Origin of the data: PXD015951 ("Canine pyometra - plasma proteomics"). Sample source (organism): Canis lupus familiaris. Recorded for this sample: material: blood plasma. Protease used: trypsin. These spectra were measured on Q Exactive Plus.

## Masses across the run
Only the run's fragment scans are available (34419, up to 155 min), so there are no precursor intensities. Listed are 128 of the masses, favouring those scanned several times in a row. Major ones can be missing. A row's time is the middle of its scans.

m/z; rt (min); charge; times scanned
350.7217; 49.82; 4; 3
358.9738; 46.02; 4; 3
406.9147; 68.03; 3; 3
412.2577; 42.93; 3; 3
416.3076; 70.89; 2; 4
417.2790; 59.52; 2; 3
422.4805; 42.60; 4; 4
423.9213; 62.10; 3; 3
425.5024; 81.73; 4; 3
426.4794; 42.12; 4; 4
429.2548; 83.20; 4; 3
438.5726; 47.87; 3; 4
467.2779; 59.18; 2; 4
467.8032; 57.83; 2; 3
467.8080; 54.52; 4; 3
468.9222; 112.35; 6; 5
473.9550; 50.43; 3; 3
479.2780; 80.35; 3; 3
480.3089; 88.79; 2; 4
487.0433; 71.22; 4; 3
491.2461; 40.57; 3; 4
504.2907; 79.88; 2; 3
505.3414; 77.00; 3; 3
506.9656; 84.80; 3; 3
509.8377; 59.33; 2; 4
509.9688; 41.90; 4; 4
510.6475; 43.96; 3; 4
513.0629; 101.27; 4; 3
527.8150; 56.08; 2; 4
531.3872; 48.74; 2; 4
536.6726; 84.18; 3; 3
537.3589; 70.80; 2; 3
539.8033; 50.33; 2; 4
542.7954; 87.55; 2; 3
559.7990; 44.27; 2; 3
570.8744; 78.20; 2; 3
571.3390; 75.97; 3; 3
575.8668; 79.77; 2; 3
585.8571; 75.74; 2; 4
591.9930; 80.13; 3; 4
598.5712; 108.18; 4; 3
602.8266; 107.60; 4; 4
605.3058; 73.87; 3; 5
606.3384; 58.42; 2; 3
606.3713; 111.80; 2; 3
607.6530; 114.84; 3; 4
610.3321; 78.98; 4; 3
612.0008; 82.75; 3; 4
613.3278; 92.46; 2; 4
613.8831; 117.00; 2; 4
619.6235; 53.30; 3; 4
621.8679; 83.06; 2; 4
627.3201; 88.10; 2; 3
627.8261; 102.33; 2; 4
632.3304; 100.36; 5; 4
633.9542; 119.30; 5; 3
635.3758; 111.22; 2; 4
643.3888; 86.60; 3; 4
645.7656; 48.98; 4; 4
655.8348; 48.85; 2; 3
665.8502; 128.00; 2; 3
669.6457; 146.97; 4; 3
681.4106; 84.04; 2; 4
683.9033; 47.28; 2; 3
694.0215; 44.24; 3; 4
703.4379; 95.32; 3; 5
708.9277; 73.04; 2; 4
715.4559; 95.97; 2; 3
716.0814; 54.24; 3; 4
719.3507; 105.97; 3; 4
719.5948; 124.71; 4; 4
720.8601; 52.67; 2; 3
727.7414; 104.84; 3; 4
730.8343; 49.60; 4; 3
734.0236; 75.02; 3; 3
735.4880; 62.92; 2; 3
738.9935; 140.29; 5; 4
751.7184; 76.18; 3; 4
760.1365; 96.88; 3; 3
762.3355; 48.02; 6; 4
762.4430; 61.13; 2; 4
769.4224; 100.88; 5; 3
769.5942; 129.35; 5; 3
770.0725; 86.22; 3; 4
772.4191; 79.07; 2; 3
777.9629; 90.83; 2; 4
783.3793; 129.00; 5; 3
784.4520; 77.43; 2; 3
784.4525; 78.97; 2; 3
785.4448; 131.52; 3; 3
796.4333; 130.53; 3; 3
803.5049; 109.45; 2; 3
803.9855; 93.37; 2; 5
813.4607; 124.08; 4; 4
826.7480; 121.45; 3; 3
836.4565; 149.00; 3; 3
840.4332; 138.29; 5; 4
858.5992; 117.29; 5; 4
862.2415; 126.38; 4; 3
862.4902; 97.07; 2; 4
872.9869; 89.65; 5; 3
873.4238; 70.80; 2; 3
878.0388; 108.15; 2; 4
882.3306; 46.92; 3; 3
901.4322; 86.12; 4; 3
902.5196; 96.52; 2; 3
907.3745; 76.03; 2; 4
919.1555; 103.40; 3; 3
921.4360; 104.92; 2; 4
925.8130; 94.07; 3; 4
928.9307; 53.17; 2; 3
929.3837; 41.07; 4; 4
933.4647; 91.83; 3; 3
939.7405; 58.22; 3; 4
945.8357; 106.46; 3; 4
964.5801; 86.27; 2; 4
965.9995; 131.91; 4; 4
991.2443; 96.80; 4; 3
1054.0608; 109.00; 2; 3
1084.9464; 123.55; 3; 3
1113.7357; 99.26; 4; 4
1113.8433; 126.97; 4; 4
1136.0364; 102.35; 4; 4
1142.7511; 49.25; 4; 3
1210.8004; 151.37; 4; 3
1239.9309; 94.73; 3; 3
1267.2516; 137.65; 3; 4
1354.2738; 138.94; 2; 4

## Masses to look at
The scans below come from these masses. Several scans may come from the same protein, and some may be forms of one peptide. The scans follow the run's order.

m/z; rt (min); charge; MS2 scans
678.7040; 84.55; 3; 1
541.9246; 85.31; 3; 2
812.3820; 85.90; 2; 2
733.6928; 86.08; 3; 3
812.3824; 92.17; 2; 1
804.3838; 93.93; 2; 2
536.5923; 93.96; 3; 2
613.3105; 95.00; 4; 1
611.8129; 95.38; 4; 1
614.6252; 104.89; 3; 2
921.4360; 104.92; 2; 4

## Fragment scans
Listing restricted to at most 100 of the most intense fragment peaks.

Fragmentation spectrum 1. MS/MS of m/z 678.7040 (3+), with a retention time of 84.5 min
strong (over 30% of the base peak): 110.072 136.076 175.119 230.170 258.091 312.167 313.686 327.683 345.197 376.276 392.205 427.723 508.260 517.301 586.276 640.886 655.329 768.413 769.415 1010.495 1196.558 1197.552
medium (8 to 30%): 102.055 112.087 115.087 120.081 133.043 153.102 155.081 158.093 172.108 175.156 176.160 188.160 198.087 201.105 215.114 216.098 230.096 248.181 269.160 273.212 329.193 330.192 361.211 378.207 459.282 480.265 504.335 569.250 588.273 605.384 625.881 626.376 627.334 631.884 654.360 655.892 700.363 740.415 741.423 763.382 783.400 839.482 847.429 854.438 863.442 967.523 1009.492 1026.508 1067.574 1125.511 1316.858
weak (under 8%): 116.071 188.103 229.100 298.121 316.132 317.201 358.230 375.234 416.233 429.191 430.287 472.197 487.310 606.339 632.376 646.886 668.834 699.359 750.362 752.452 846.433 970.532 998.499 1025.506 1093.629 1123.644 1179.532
Peptide call: (tmt)-MVGHEALPMSFTQK(tmt)
Confidence: very high
What each peak is:
376.28: y1
504.34: y2
605.38: y3
752.45: y4
839.48: y5
970.53: y6
1067.57: y7
361.21: b1
517.30: b3
654.36: b4
327.68: b4^2+
783.40: b5
392.21: b5^2+
854.44: b6
427.72: b6^2+
967.52: b7
487.31: y2-17
298.12: int. PMS-18
316.13: int. PMS
102.06: immonium E
110.07: immonium H
120.08: immonium F
230.17: tag ion

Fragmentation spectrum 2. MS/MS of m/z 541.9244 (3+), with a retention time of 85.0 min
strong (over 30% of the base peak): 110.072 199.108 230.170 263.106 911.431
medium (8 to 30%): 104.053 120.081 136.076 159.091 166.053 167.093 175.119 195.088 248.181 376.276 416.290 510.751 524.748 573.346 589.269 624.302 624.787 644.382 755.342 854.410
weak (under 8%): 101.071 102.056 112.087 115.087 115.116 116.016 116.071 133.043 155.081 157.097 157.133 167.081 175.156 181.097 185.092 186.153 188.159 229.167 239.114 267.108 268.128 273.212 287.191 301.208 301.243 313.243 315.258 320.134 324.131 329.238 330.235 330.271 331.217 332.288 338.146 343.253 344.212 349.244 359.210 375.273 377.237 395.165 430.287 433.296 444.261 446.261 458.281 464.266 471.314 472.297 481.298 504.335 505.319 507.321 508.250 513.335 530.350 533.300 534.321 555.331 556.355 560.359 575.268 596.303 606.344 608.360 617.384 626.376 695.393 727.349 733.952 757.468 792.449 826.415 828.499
Peptide call: (tmt)-FSC(cam)MVGHEALPM(ox)
Confidence: very high
What each peak is:
166.05: y1
263.11: y2
377.24: b1
464.27: b2
624.30: b3
755.34: b4
854.41: b5
911.43: b6
524.75: b7^2+
589.27: b8^2+
624.79: b9^2+
199.11: y2-64
446.26: b2-18
349.24: a1
596.30: a3
727.35: a4
826.42: a5
157.10: int. VG
167.09: int. GH-28
195.09: int. GH
239.11: int. HE-28
267.11: int. HE
320.13: int. HEA-18
324.13: int. GHE
338.15: int. HEA
395.17: int. GHEA
102.06: immonium E
104.05: immonium M
110.07: immonium H
120.08: immonium F
133.04: immonium C(cam)
230.17: tag ion

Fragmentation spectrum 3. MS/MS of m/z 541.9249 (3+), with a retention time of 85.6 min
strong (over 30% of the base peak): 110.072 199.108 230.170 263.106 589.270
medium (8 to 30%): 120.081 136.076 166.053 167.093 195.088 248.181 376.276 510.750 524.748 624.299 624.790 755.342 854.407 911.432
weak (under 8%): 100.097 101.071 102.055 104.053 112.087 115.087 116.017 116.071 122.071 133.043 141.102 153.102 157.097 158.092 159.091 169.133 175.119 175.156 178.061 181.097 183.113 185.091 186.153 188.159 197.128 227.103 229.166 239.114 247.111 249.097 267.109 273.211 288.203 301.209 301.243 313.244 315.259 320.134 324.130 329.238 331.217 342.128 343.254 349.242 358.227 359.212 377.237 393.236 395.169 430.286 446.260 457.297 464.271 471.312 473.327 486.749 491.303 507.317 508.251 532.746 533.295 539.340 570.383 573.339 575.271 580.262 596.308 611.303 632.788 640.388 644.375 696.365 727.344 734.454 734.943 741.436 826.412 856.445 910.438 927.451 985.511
Same precursor as scan 2. Recurring here: scan 2's b4, b5, b6, b7^2+, b8^2+, b9^2+, y1 and y2.
Peptide call: (tmt)-FSC(cam)MVGHEALPM(ox)
Confidence: very high
What each peak is:
166.05: y1
263.11: y2
377.24: b1
464.27: b2
624.30: b3
755.34: b4
854.41: b5
911.43: b6
524.75: b7^2+
589.27: b8^2+
624.79: b9^2+
199.11: y2-64
446.26: b2-18
580.26: b8-18^2+
349.24: a1
596.31: a3
727.34: a4
826.41: a5
157.10: int. VG
167.09: int. GH-28
195.09: int. GH
239.11: int. HE-28
249.10: int. HE-18
267.11: int. HE
324.13: int. GHE
395.17: int. GHEA
102.06: immonium E
104.05: immonium M
110.07: immonium H
120.08: immonium F
133.04: immonium C(cam)
230.17: tag ion

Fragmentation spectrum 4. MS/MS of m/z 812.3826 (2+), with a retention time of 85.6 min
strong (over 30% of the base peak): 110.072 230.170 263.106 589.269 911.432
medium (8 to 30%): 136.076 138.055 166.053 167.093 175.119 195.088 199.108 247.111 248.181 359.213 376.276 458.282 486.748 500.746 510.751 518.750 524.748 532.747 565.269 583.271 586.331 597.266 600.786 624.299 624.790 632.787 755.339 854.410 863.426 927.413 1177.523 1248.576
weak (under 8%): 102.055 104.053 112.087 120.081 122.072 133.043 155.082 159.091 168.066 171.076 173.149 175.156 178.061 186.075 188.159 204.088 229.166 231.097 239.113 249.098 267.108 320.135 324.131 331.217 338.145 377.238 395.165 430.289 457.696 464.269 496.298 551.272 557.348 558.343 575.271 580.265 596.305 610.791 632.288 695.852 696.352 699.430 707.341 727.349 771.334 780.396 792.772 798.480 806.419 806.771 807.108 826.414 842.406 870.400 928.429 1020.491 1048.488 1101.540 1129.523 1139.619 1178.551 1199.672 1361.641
Same neutral mass as scan 2, at another charge. Recurring here: scan 2's b4, b5, b6, b7^2+, b8^2+, b9^2+, y1 and y2.
Peptide call: (tmt)-FSC(cam)MVGHEALPM(ox)
Confidence: moderate
Runners-up: (tmt)-FSC(cam)MVGHEALP(ox)M - very low
What each peak is (top candidate):
166.05: y1
263.11: y2
377.24: b1
464.27: b2
624.30: b3
755.34: b4
854.41: b5
911.43: b6
1048.49: b7
524.75: b7^2+
1177.52: b8
589.27: b8^2+
1248.58: b9
624.79: b9^2+
1361.64: b10
199.11: y2-64
580.27: b8-18^2+
596.31: a3
727.35: a4
826.41: a5
1020.49: a7
167.09: int. GH-28
195.09: int. GH
239.11: int. HE-28
249.10: int. HE-18
267.11: int. HE
320.14: int. HEA-18
324.13: int. GHE
338.15: int. HEA
395.17: int. GHEA
102.06: immonium E
104.05: immonium M
110.07: immonium H
120.08: immonium F
133.04: immonium C(cam)
230.17: tag ion

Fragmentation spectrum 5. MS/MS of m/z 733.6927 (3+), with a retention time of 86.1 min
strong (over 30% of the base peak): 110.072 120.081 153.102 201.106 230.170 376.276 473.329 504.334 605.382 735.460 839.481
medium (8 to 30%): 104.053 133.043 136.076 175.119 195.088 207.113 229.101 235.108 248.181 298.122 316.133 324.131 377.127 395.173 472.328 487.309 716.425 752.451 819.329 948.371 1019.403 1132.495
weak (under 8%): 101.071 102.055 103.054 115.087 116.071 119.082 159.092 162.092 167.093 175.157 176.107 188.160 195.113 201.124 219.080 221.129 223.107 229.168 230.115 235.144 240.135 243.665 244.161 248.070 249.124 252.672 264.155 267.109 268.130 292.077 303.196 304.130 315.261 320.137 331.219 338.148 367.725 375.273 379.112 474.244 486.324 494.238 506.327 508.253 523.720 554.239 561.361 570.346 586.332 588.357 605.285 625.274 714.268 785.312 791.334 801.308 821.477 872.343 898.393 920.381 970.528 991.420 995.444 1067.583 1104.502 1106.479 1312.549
Against scan 1, this peptide measures about 164.97 Da heavier. The peaks in common include scan 1's y1, y2, y3, y4, y5, y6 and y7. Moved by the same mass: scan 1's b4 to 819.33 (b7 here), b5 to 948.37 (b8 here), b6 to 1019.40 (b9 here), b7 to 1132.50 (b10 here).
Peptide call: FSC(cam)MVGHEALPMSFTQK(tmt)
Confidence: very high
What each peak is:
376.28: y1
504.33: y2
252.67: y2^2+
605.38: y3
303.20: y3^2+
752.45: y4
839.48: y5
970.53: y6
1067.58: y7
235.11: b2
819.33: b7
948.37: b8
1019.40: b9
1132.50: b10
486.32: y2-18
487.31: y2-17
244.16: y2-17^2+
588.36: y3-17
367.73: y4-18^2+
821.48: y5-18
377.13: b3-18
207.11: a2
791.33: a7
920.38: a8
991.42: a9
1104.50: a10
167.09: int. GH-28
195.09: int. GH
201.11: int. PM-28
219.08: int. MS
221.13: int. FT-28
229.10: int. PM
230.12: int. TQ
248.07: int. SC(cam)
249.12: int. FT
267.11: int. HE
292.08: int. C(cam)M
298.12: int. PMS-18
316.13: int. PMS
320.14: int. HEA-18
324.13: int. GHE
338.15: int. HEA
379.11: int. SC(cam)M
101.07: immonium Q
102.06: immonium E
104.05: immonium M
110.07: immonium H
120.08: immonium F
133.04: immonium C(cam)
230.17: tag ion

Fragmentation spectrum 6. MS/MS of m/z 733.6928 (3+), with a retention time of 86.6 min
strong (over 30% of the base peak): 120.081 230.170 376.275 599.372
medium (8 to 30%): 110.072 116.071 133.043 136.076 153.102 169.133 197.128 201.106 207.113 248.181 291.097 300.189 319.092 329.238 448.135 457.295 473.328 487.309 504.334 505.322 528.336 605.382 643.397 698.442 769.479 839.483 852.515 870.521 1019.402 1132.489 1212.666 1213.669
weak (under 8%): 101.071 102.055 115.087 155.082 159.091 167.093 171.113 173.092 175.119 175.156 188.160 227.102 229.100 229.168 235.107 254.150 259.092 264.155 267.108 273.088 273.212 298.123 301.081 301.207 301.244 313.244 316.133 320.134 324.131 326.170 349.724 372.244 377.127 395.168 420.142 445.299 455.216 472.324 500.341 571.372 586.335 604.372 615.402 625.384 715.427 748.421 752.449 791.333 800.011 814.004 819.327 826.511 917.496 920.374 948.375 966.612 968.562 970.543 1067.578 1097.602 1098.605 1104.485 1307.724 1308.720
The same precursor as scan 5. Shared peaks include scan 5's b9, b10, y1, y2, y3, y4, y5 and y7.
Peptide call: FSC(cam)MVGHEALPMSFTQK(tmt)
Confidence: very high
What each peak is:
376.28: y1
504.33: y2
605.38: y3
752.45: y4
839.48: y5
1067.58: y7
235.11: b2
819.33: b7
948.38: b8
1019.40: b9
1132.49: b10
487.31: y2-17
377.13: b3-18
207.11: a2
791.33: a7
920.37: a8
298.12: int. PMS-18
316.13: int. PMS
324.13: int. GHE
395.17: int. GHEA
101.07: immonium Q
102.06: immonium E
110.07: immonium H
120.08: immonium F
133.04: immonium C(cam)
230.17: tag ion

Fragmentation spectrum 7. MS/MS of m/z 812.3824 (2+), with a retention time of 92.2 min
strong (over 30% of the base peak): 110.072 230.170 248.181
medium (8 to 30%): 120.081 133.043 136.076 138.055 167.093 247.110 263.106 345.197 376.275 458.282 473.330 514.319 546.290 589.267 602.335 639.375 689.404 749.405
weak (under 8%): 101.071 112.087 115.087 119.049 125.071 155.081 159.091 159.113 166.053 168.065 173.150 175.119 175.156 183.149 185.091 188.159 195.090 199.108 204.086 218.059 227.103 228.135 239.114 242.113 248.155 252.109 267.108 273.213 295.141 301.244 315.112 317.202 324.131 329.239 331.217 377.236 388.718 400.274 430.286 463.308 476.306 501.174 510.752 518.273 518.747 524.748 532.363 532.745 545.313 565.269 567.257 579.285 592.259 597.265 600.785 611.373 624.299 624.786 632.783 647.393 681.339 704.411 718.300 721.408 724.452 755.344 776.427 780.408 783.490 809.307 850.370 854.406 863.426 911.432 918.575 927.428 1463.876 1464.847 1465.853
Peptide call: (tmt)-FSC(cam)MVGHEALPM(ox)
Confidence: low
Runners-up: (tmt)-FSC(cam)MVGHEALP(ox)M - very low
What each peak is (top candidate):
166.05: y1
263.11: y2
377.24: b1
624.30: b3
755.34: b4
854.41: b5
911.43: b6
524.75: b7^2+
589.27: b8^2+
624.79: b9^2+
681.34: b10^2+
199.11: y2-64
324.13: int. GHE
110.07: immonium H
120.08: immonium F
133.04: immonium C(cam)
230.17: tag ion

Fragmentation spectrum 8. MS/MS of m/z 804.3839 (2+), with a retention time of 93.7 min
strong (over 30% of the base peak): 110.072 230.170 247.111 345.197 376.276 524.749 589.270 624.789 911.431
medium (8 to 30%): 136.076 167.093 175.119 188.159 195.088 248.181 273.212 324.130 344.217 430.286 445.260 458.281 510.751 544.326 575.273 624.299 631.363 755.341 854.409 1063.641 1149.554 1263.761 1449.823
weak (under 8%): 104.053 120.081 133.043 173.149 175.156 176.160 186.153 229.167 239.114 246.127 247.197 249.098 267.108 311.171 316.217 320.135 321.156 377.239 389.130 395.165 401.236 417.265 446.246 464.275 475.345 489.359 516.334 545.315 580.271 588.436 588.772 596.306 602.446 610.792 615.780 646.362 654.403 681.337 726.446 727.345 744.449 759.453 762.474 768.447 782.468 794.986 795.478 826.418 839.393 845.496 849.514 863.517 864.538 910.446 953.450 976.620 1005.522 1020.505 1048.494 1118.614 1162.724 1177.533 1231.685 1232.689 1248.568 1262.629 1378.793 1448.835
Compared with scan 2, this peptide measures about 16.00 Da lighter. Shared peaks include scan 2's b2, b3, b4, b5, b6, b7^2+, b8^2+ and b9^2+. Moved by the same mass: that scan's y2 to 247.11.
Peptide call: (tmt)-FSC(cam)MVGHEALPM
Confidence: very high
What each peak is:
247.11: y2
377.24: b1
464.28: b2
624.30: b3
755.34: b4
854.41: b5
911.43: b6
1048.49: b7
524.75: b7^2+
1177.53: b8
589.27: b8^2+
1248.57: b9
624.79: b9^2+
681.34: b10^2+
615.78: b9-18^2+
596.31: a3
727.35: a4
826.42: a5
324.13: int. GHE
395.17: int. GHEA
104.05: immonium M
110.07: immonium H
120.08: immonium F
133.04: immonium C(cam)
230.17: tag ion

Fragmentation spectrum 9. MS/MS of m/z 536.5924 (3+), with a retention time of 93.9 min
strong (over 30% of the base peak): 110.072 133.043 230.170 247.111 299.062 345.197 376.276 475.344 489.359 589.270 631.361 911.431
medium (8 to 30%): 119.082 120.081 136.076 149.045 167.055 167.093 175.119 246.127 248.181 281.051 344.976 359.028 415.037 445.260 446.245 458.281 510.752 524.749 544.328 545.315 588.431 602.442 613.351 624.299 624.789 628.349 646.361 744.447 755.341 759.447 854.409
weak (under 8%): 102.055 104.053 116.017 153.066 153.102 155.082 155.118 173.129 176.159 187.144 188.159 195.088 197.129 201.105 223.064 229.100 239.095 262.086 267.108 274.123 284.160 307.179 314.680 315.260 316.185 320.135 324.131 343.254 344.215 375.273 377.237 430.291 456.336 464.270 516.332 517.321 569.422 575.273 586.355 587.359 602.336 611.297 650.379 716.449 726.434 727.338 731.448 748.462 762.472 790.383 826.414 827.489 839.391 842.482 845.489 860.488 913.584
The same neutral mass as scan 8, in a different charge state and at about the same time. Recurring here: scan 8's b3, b4, b5, b6, b7^2+, b8^2+, b9^2+ and y2.
Peptide call: (tmt)-FSC(cam)MVGHEALPM
Confidence: very high
What each peak is:
247.11: y2
377.24: b1
464.27: b2
624.30: b3
755.34: b4
854.41: b5
911.43: b6
524.75: b7^2+
589.27: b8^2+
624.79: b9^2+
229.10: y2-18
826.41: a5
324.13: int. GHE
102.06: immonium E
104.05: immonium M
110.07: immonium H
120.08: immonium F
133.04: immonium C(cam)
230.17: tag ion

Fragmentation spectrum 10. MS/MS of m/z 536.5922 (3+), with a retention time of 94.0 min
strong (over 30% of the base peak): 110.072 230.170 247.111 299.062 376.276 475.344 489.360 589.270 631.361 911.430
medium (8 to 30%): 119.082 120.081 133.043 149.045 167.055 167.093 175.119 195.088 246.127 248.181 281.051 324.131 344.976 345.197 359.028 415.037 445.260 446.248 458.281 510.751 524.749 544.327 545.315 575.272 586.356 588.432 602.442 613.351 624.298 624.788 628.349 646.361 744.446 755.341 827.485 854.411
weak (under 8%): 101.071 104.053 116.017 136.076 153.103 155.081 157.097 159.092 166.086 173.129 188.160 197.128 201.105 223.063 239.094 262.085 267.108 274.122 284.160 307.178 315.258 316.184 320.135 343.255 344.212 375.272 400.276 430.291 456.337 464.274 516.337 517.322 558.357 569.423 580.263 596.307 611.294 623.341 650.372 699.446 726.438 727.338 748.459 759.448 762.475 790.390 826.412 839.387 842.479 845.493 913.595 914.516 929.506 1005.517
Same precursor as scan 9 and at about the same time. Recurring here: that scan's b3, b4, b5, b6, b7^2+, b8^2+, b9^2+ and y2.
Peptide call: (tmt)-FSC(cam)MVGHEALPM
Confidence: very high
What each peak is:
247.11: y2
464.27: b2
624.30: b3
755.34: b4
854.41: b5
911.43: b6
524.75: b7^2+
589.27: b8^2+
624.79: b9^2+
580.26: b8-18^2+
596.31: a3
826.41: a5
324.13: int. GHE
104.05: immonium M
110.07: immonium H
120.08: immonium F
133.04: immonium C(cam)
230.17: tag ion

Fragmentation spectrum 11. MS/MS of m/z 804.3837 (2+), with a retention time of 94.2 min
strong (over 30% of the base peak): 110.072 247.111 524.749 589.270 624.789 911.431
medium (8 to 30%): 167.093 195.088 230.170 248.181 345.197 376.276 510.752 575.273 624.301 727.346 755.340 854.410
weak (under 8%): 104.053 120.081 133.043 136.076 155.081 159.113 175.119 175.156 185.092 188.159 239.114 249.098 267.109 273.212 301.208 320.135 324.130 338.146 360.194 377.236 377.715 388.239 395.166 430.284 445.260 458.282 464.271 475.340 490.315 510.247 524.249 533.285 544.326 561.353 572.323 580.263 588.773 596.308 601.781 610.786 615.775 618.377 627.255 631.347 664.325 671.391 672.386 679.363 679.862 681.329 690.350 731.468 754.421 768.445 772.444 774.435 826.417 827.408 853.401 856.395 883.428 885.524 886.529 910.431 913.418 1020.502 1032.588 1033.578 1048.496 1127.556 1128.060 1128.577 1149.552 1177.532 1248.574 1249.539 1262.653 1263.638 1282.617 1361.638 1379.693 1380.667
The same precursor as scan 8. The peaks in common include scan 8's b7, b7^2+, b8, b8^2+, b9, b9^2+, b10^2+ and y2.
Peptide call: (tmt)-FSC(cam)MVGHEALPM
Confidence: very high
What each peak is:
247.11: y2
360.19: y3
377.24: b1
464.27: b2
624.30: b3
755.34: b4
854.41: b5
911.43: b6
1048.50: b7
524.75: b7^2+
1177.53: b8
589.27: b8^2+
1248.57: b9
624.79: b9^2+
681.33: b10^2+
580.26: b8-18^2+
596.31: a3
727.35: a4
826.42: a5
167.09: int. GH-28
195.09: int. GH
239.11: int. HE-28
249.10: int. HE-18
267.11: int. HE
320.14: int. HEA-18
324.13: int. GHE
338.15: int. HEA
395.17: int. GHEA
104.05: immonium M
110.07: immonium H
120.08: immonium F
133.04: immonium C(cam)
230.17: tag ion

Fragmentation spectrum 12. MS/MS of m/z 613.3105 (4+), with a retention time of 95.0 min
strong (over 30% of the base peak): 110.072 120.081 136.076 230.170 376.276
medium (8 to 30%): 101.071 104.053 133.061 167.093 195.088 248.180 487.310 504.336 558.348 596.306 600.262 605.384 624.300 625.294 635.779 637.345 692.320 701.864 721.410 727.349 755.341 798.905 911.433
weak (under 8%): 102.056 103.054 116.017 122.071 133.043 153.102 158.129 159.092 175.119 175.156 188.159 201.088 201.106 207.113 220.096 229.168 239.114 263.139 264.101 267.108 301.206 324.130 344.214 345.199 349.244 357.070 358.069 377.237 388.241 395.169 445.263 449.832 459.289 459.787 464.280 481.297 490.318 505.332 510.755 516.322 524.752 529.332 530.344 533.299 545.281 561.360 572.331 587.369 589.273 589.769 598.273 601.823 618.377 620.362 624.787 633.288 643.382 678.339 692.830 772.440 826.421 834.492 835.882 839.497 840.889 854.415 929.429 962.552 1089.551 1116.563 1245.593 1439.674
Peptide call: no peptide assigned

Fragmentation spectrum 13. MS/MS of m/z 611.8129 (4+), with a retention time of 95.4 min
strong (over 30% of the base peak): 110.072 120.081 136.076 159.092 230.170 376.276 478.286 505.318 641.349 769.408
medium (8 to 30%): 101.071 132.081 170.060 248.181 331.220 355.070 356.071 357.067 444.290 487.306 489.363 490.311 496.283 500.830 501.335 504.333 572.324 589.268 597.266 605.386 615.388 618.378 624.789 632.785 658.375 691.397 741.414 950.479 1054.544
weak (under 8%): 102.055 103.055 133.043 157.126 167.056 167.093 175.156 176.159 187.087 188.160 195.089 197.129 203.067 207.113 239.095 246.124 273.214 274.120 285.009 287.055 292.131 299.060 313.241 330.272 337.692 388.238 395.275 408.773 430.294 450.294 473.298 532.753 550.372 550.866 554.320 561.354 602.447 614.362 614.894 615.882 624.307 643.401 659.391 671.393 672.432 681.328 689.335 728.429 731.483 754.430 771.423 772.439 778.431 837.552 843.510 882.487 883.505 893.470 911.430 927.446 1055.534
Compared with scan 6, this peptide measures about 245.17 Da heavier. Recurring here: that scan's y1, y2 and y3.
Peptide call: (tmt)-FSC(cam)MVGHEALPM(ox)SFTQK(tmt)
Confidence: high
What each peak is:
376.28: y1
504.33: y2
605.39: y3
624.31: b3
911.43: b6
589.27: b8^2+
624.79: b9^2+
681.33: b10^2+
487.31: y2-17
101.07: immonium Q
102.06: immonium E
110.07: immonium H
120.08: immonium F
133.04: immonium C(cam)
230.17: tag ion

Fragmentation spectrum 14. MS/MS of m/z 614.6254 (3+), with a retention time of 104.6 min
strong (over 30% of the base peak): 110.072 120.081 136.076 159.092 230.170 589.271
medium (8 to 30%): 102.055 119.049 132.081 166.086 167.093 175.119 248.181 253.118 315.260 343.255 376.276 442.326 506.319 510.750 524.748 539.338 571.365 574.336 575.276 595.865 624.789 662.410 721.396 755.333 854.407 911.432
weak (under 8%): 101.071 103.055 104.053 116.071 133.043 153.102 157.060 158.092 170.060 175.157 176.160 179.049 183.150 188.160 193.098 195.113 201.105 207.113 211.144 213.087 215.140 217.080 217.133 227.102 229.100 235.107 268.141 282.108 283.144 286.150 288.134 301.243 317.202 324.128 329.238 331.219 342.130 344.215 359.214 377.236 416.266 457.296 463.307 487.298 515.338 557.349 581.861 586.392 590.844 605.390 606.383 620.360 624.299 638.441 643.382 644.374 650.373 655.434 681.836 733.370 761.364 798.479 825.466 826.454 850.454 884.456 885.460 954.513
Relative to scan 9, this peptide measures about 234.10 Da heavier. The peaks in common include scan 9's b1, b3, b4, b5, b6, b7^2+, b8^2+ and b9^2+.
Peptide call: (tmt)-FSC(cam)MVGHEALPMSF
Confidence: very high
What each peak is:
166.09: y1
253.12: y2
377.24: b1
624.30: b3
755.33: b4
854.41: b5
911.43: b6
524.75: b7^2+
589.27: b8^2+
624.79: b9^2+
235.11: y2-18
324.13: int. GHE
102.06: immonium E
104.05: immonium M
110.07: immonium H
120.08: immonium F
133.04: immonium C(cam)
230.17: tag ion

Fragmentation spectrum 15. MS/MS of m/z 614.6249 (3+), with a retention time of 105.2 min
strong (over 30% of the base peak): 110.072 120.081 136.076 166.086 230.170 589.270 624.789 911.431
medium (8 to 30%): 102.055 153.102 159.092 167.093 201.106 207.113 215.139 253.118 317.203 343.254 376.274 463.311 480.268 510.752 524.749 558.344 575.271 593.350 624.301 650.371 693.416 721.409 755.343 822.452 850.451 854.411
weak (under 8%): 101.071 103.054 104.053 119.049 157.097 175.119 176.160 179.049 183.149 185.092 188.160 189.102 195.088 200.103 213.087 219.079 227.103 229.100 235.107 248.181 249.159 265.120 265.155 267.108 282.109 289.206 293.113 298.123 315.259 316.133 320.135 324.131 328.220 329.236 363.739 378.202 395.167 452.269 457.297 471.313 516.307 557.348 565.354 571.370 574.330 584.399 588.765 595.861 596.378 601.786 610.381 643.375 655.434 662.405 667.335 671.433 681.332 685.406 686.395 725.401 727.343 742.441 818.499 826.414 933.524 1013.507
The same precursor as scan 14. Recurring here: that scan's b4, b5, b6, b7^2+, b8^2+, b9^2+, y1 and y2.
Peptide call: (tmt)-FSC(cam)MVGHEALPMSF
Confidence: very high
What each peak is:
166.09: y1
253.12: y2
624.30: b3
755.34: b4
854.41: b5
911.43: b6
524.75: b7^2+
589.27: b8^2+
624.79: b9^2+
681.33: b10^2+
235.11: y2-18
727.34: a4
826.41: a5
157.10: int. VG
167.09: int. GH-28
195.09: int. GH
201.11: int. PM-28
219.08: int. MS
229.10: int. PM
267.11: int. HE
298.12: int. PMS-18
316.13: int. PMS
324.13: int. GHE
395.17: int. GHEA
102.06: immonium E
104.05: immonium M
110.07: immonium H
120.08: immonium F
230.17: tag ion

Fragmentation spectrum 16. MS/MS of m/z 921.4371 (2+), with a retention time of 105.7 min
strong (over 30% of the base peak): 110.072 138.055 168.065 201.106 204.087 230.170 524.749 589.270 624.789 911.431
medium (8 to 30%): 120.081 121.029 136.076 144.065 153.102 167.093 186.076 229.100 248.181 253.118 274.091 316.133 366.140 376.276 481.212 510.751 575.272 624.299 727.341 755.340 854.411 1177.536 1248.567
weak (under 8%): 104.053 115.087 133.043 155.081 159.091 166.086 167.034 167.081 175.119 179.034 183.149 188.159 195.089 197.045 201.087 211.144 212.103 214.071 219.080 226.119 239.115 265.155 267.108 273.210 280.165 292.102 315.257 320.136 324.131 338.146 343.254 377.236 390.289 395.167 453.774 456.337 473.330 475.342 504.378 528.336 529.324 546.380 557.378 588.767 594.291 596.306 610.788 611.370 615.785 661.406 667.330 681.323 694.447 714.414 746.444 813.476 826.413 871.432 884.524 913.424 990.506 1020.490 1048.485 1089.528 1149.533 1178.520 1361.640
The same neutral mass as scan 14, in a different charge state. Recurring here: that scan's b4, b5, b6, b7^2+, b8^2+, b9^2+, y1 and y2.
Peptide call: (tmt)-FSC(cam)MVGHEALPMSF
Confidence: very high
What each peak is:
166.09: y1
253.12: y2
481.21: y4
594.29: y5
377.24: b1
624.30: b3
755.34: b4
854.41: b5
911.43: b6
1048.49: b7
524.75: b7^2+
1177.54: b8
589.27: b8^2+
1248.57: b9
624.79: b9^2+
1361.64: b10
681.32: b10^2+
913.42: y8-18
615.79: b9-18^2+
596.31: a3
727.34: a4
826.41: a5
1020.49: a7
1149.53: a8
316.13: int. PMS
320.14: int. HEA-18
324.13: int. GHE
338.15: int. HEA
395.17: int. GHEA
104.05: immonium M
110.07: immonium H
120.08: immonium F
133.04: immonium C(cam)
230.17: tag ion

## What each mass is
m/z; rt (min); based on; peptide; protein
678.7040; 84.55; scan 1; (tmt)-MVGHEALPMSFTQK(tmt); Ig-like domain-containing protein (A0A8C0Q611)
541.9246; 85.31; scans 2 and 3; (tmt)-FSC(cam)MVGHEALPM(ox); Ig-like domain-containing protein (A0A8C0Q611)
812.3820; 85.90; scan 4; (tmt)-FSC(cam)MVGHEALPM(ox) (site uncertain); Ig-like domain-containing protein (A0A8C0Q611)
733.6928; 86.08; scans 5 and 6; FSC(cam)MVGHEALPMSFTQK(tmt); Ig-like domain-containing protein (A0A8C0Q611)
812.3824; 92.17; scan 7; (tmt)-FSC(cam)MVGHEALPM(ox) (only a guess); Ig-like domain-containing protein (A0A8C0Q611), if the peptide is right
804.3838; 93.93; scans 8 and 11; (tmt)-FSC(cam)MVGHEALPM; Ig-like domain-containing protein (A0A8C0Q611)
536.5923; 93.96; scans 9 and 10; (tmt)-FSC(cam)MVGHEALPM; Ig-like domain-containing protein (A0A8C0Q611)
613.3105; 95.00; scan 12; not assigned; -
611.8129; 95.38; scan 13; (tmt)-FSC(cam)MVGHEALPM(ox)SFTQK(tmt); Ig-like domain-containing protein (A0A8C0Q611)
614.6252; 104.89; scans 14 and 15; (tmt)-FSC(cam)MVGHEALPMSF; Ig-like domain-containing protein (A0A8C0Q611)
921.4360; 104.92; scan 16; (tmt)-FSC(cam)MVGHEALPMSF; Ig-like domain-containing protein (A0A8C0Q611)

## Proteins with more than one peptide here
- Scans 1, 2, 3, 4, 5, 6, 8, 9, 10, 11, 13, 14, 15 and 16: 4 peptides of Ig-like domain-containing protein (A0A8C0Q611). These scans cover residues 410-426 of its 452 residues. Scan 7 may belong here too.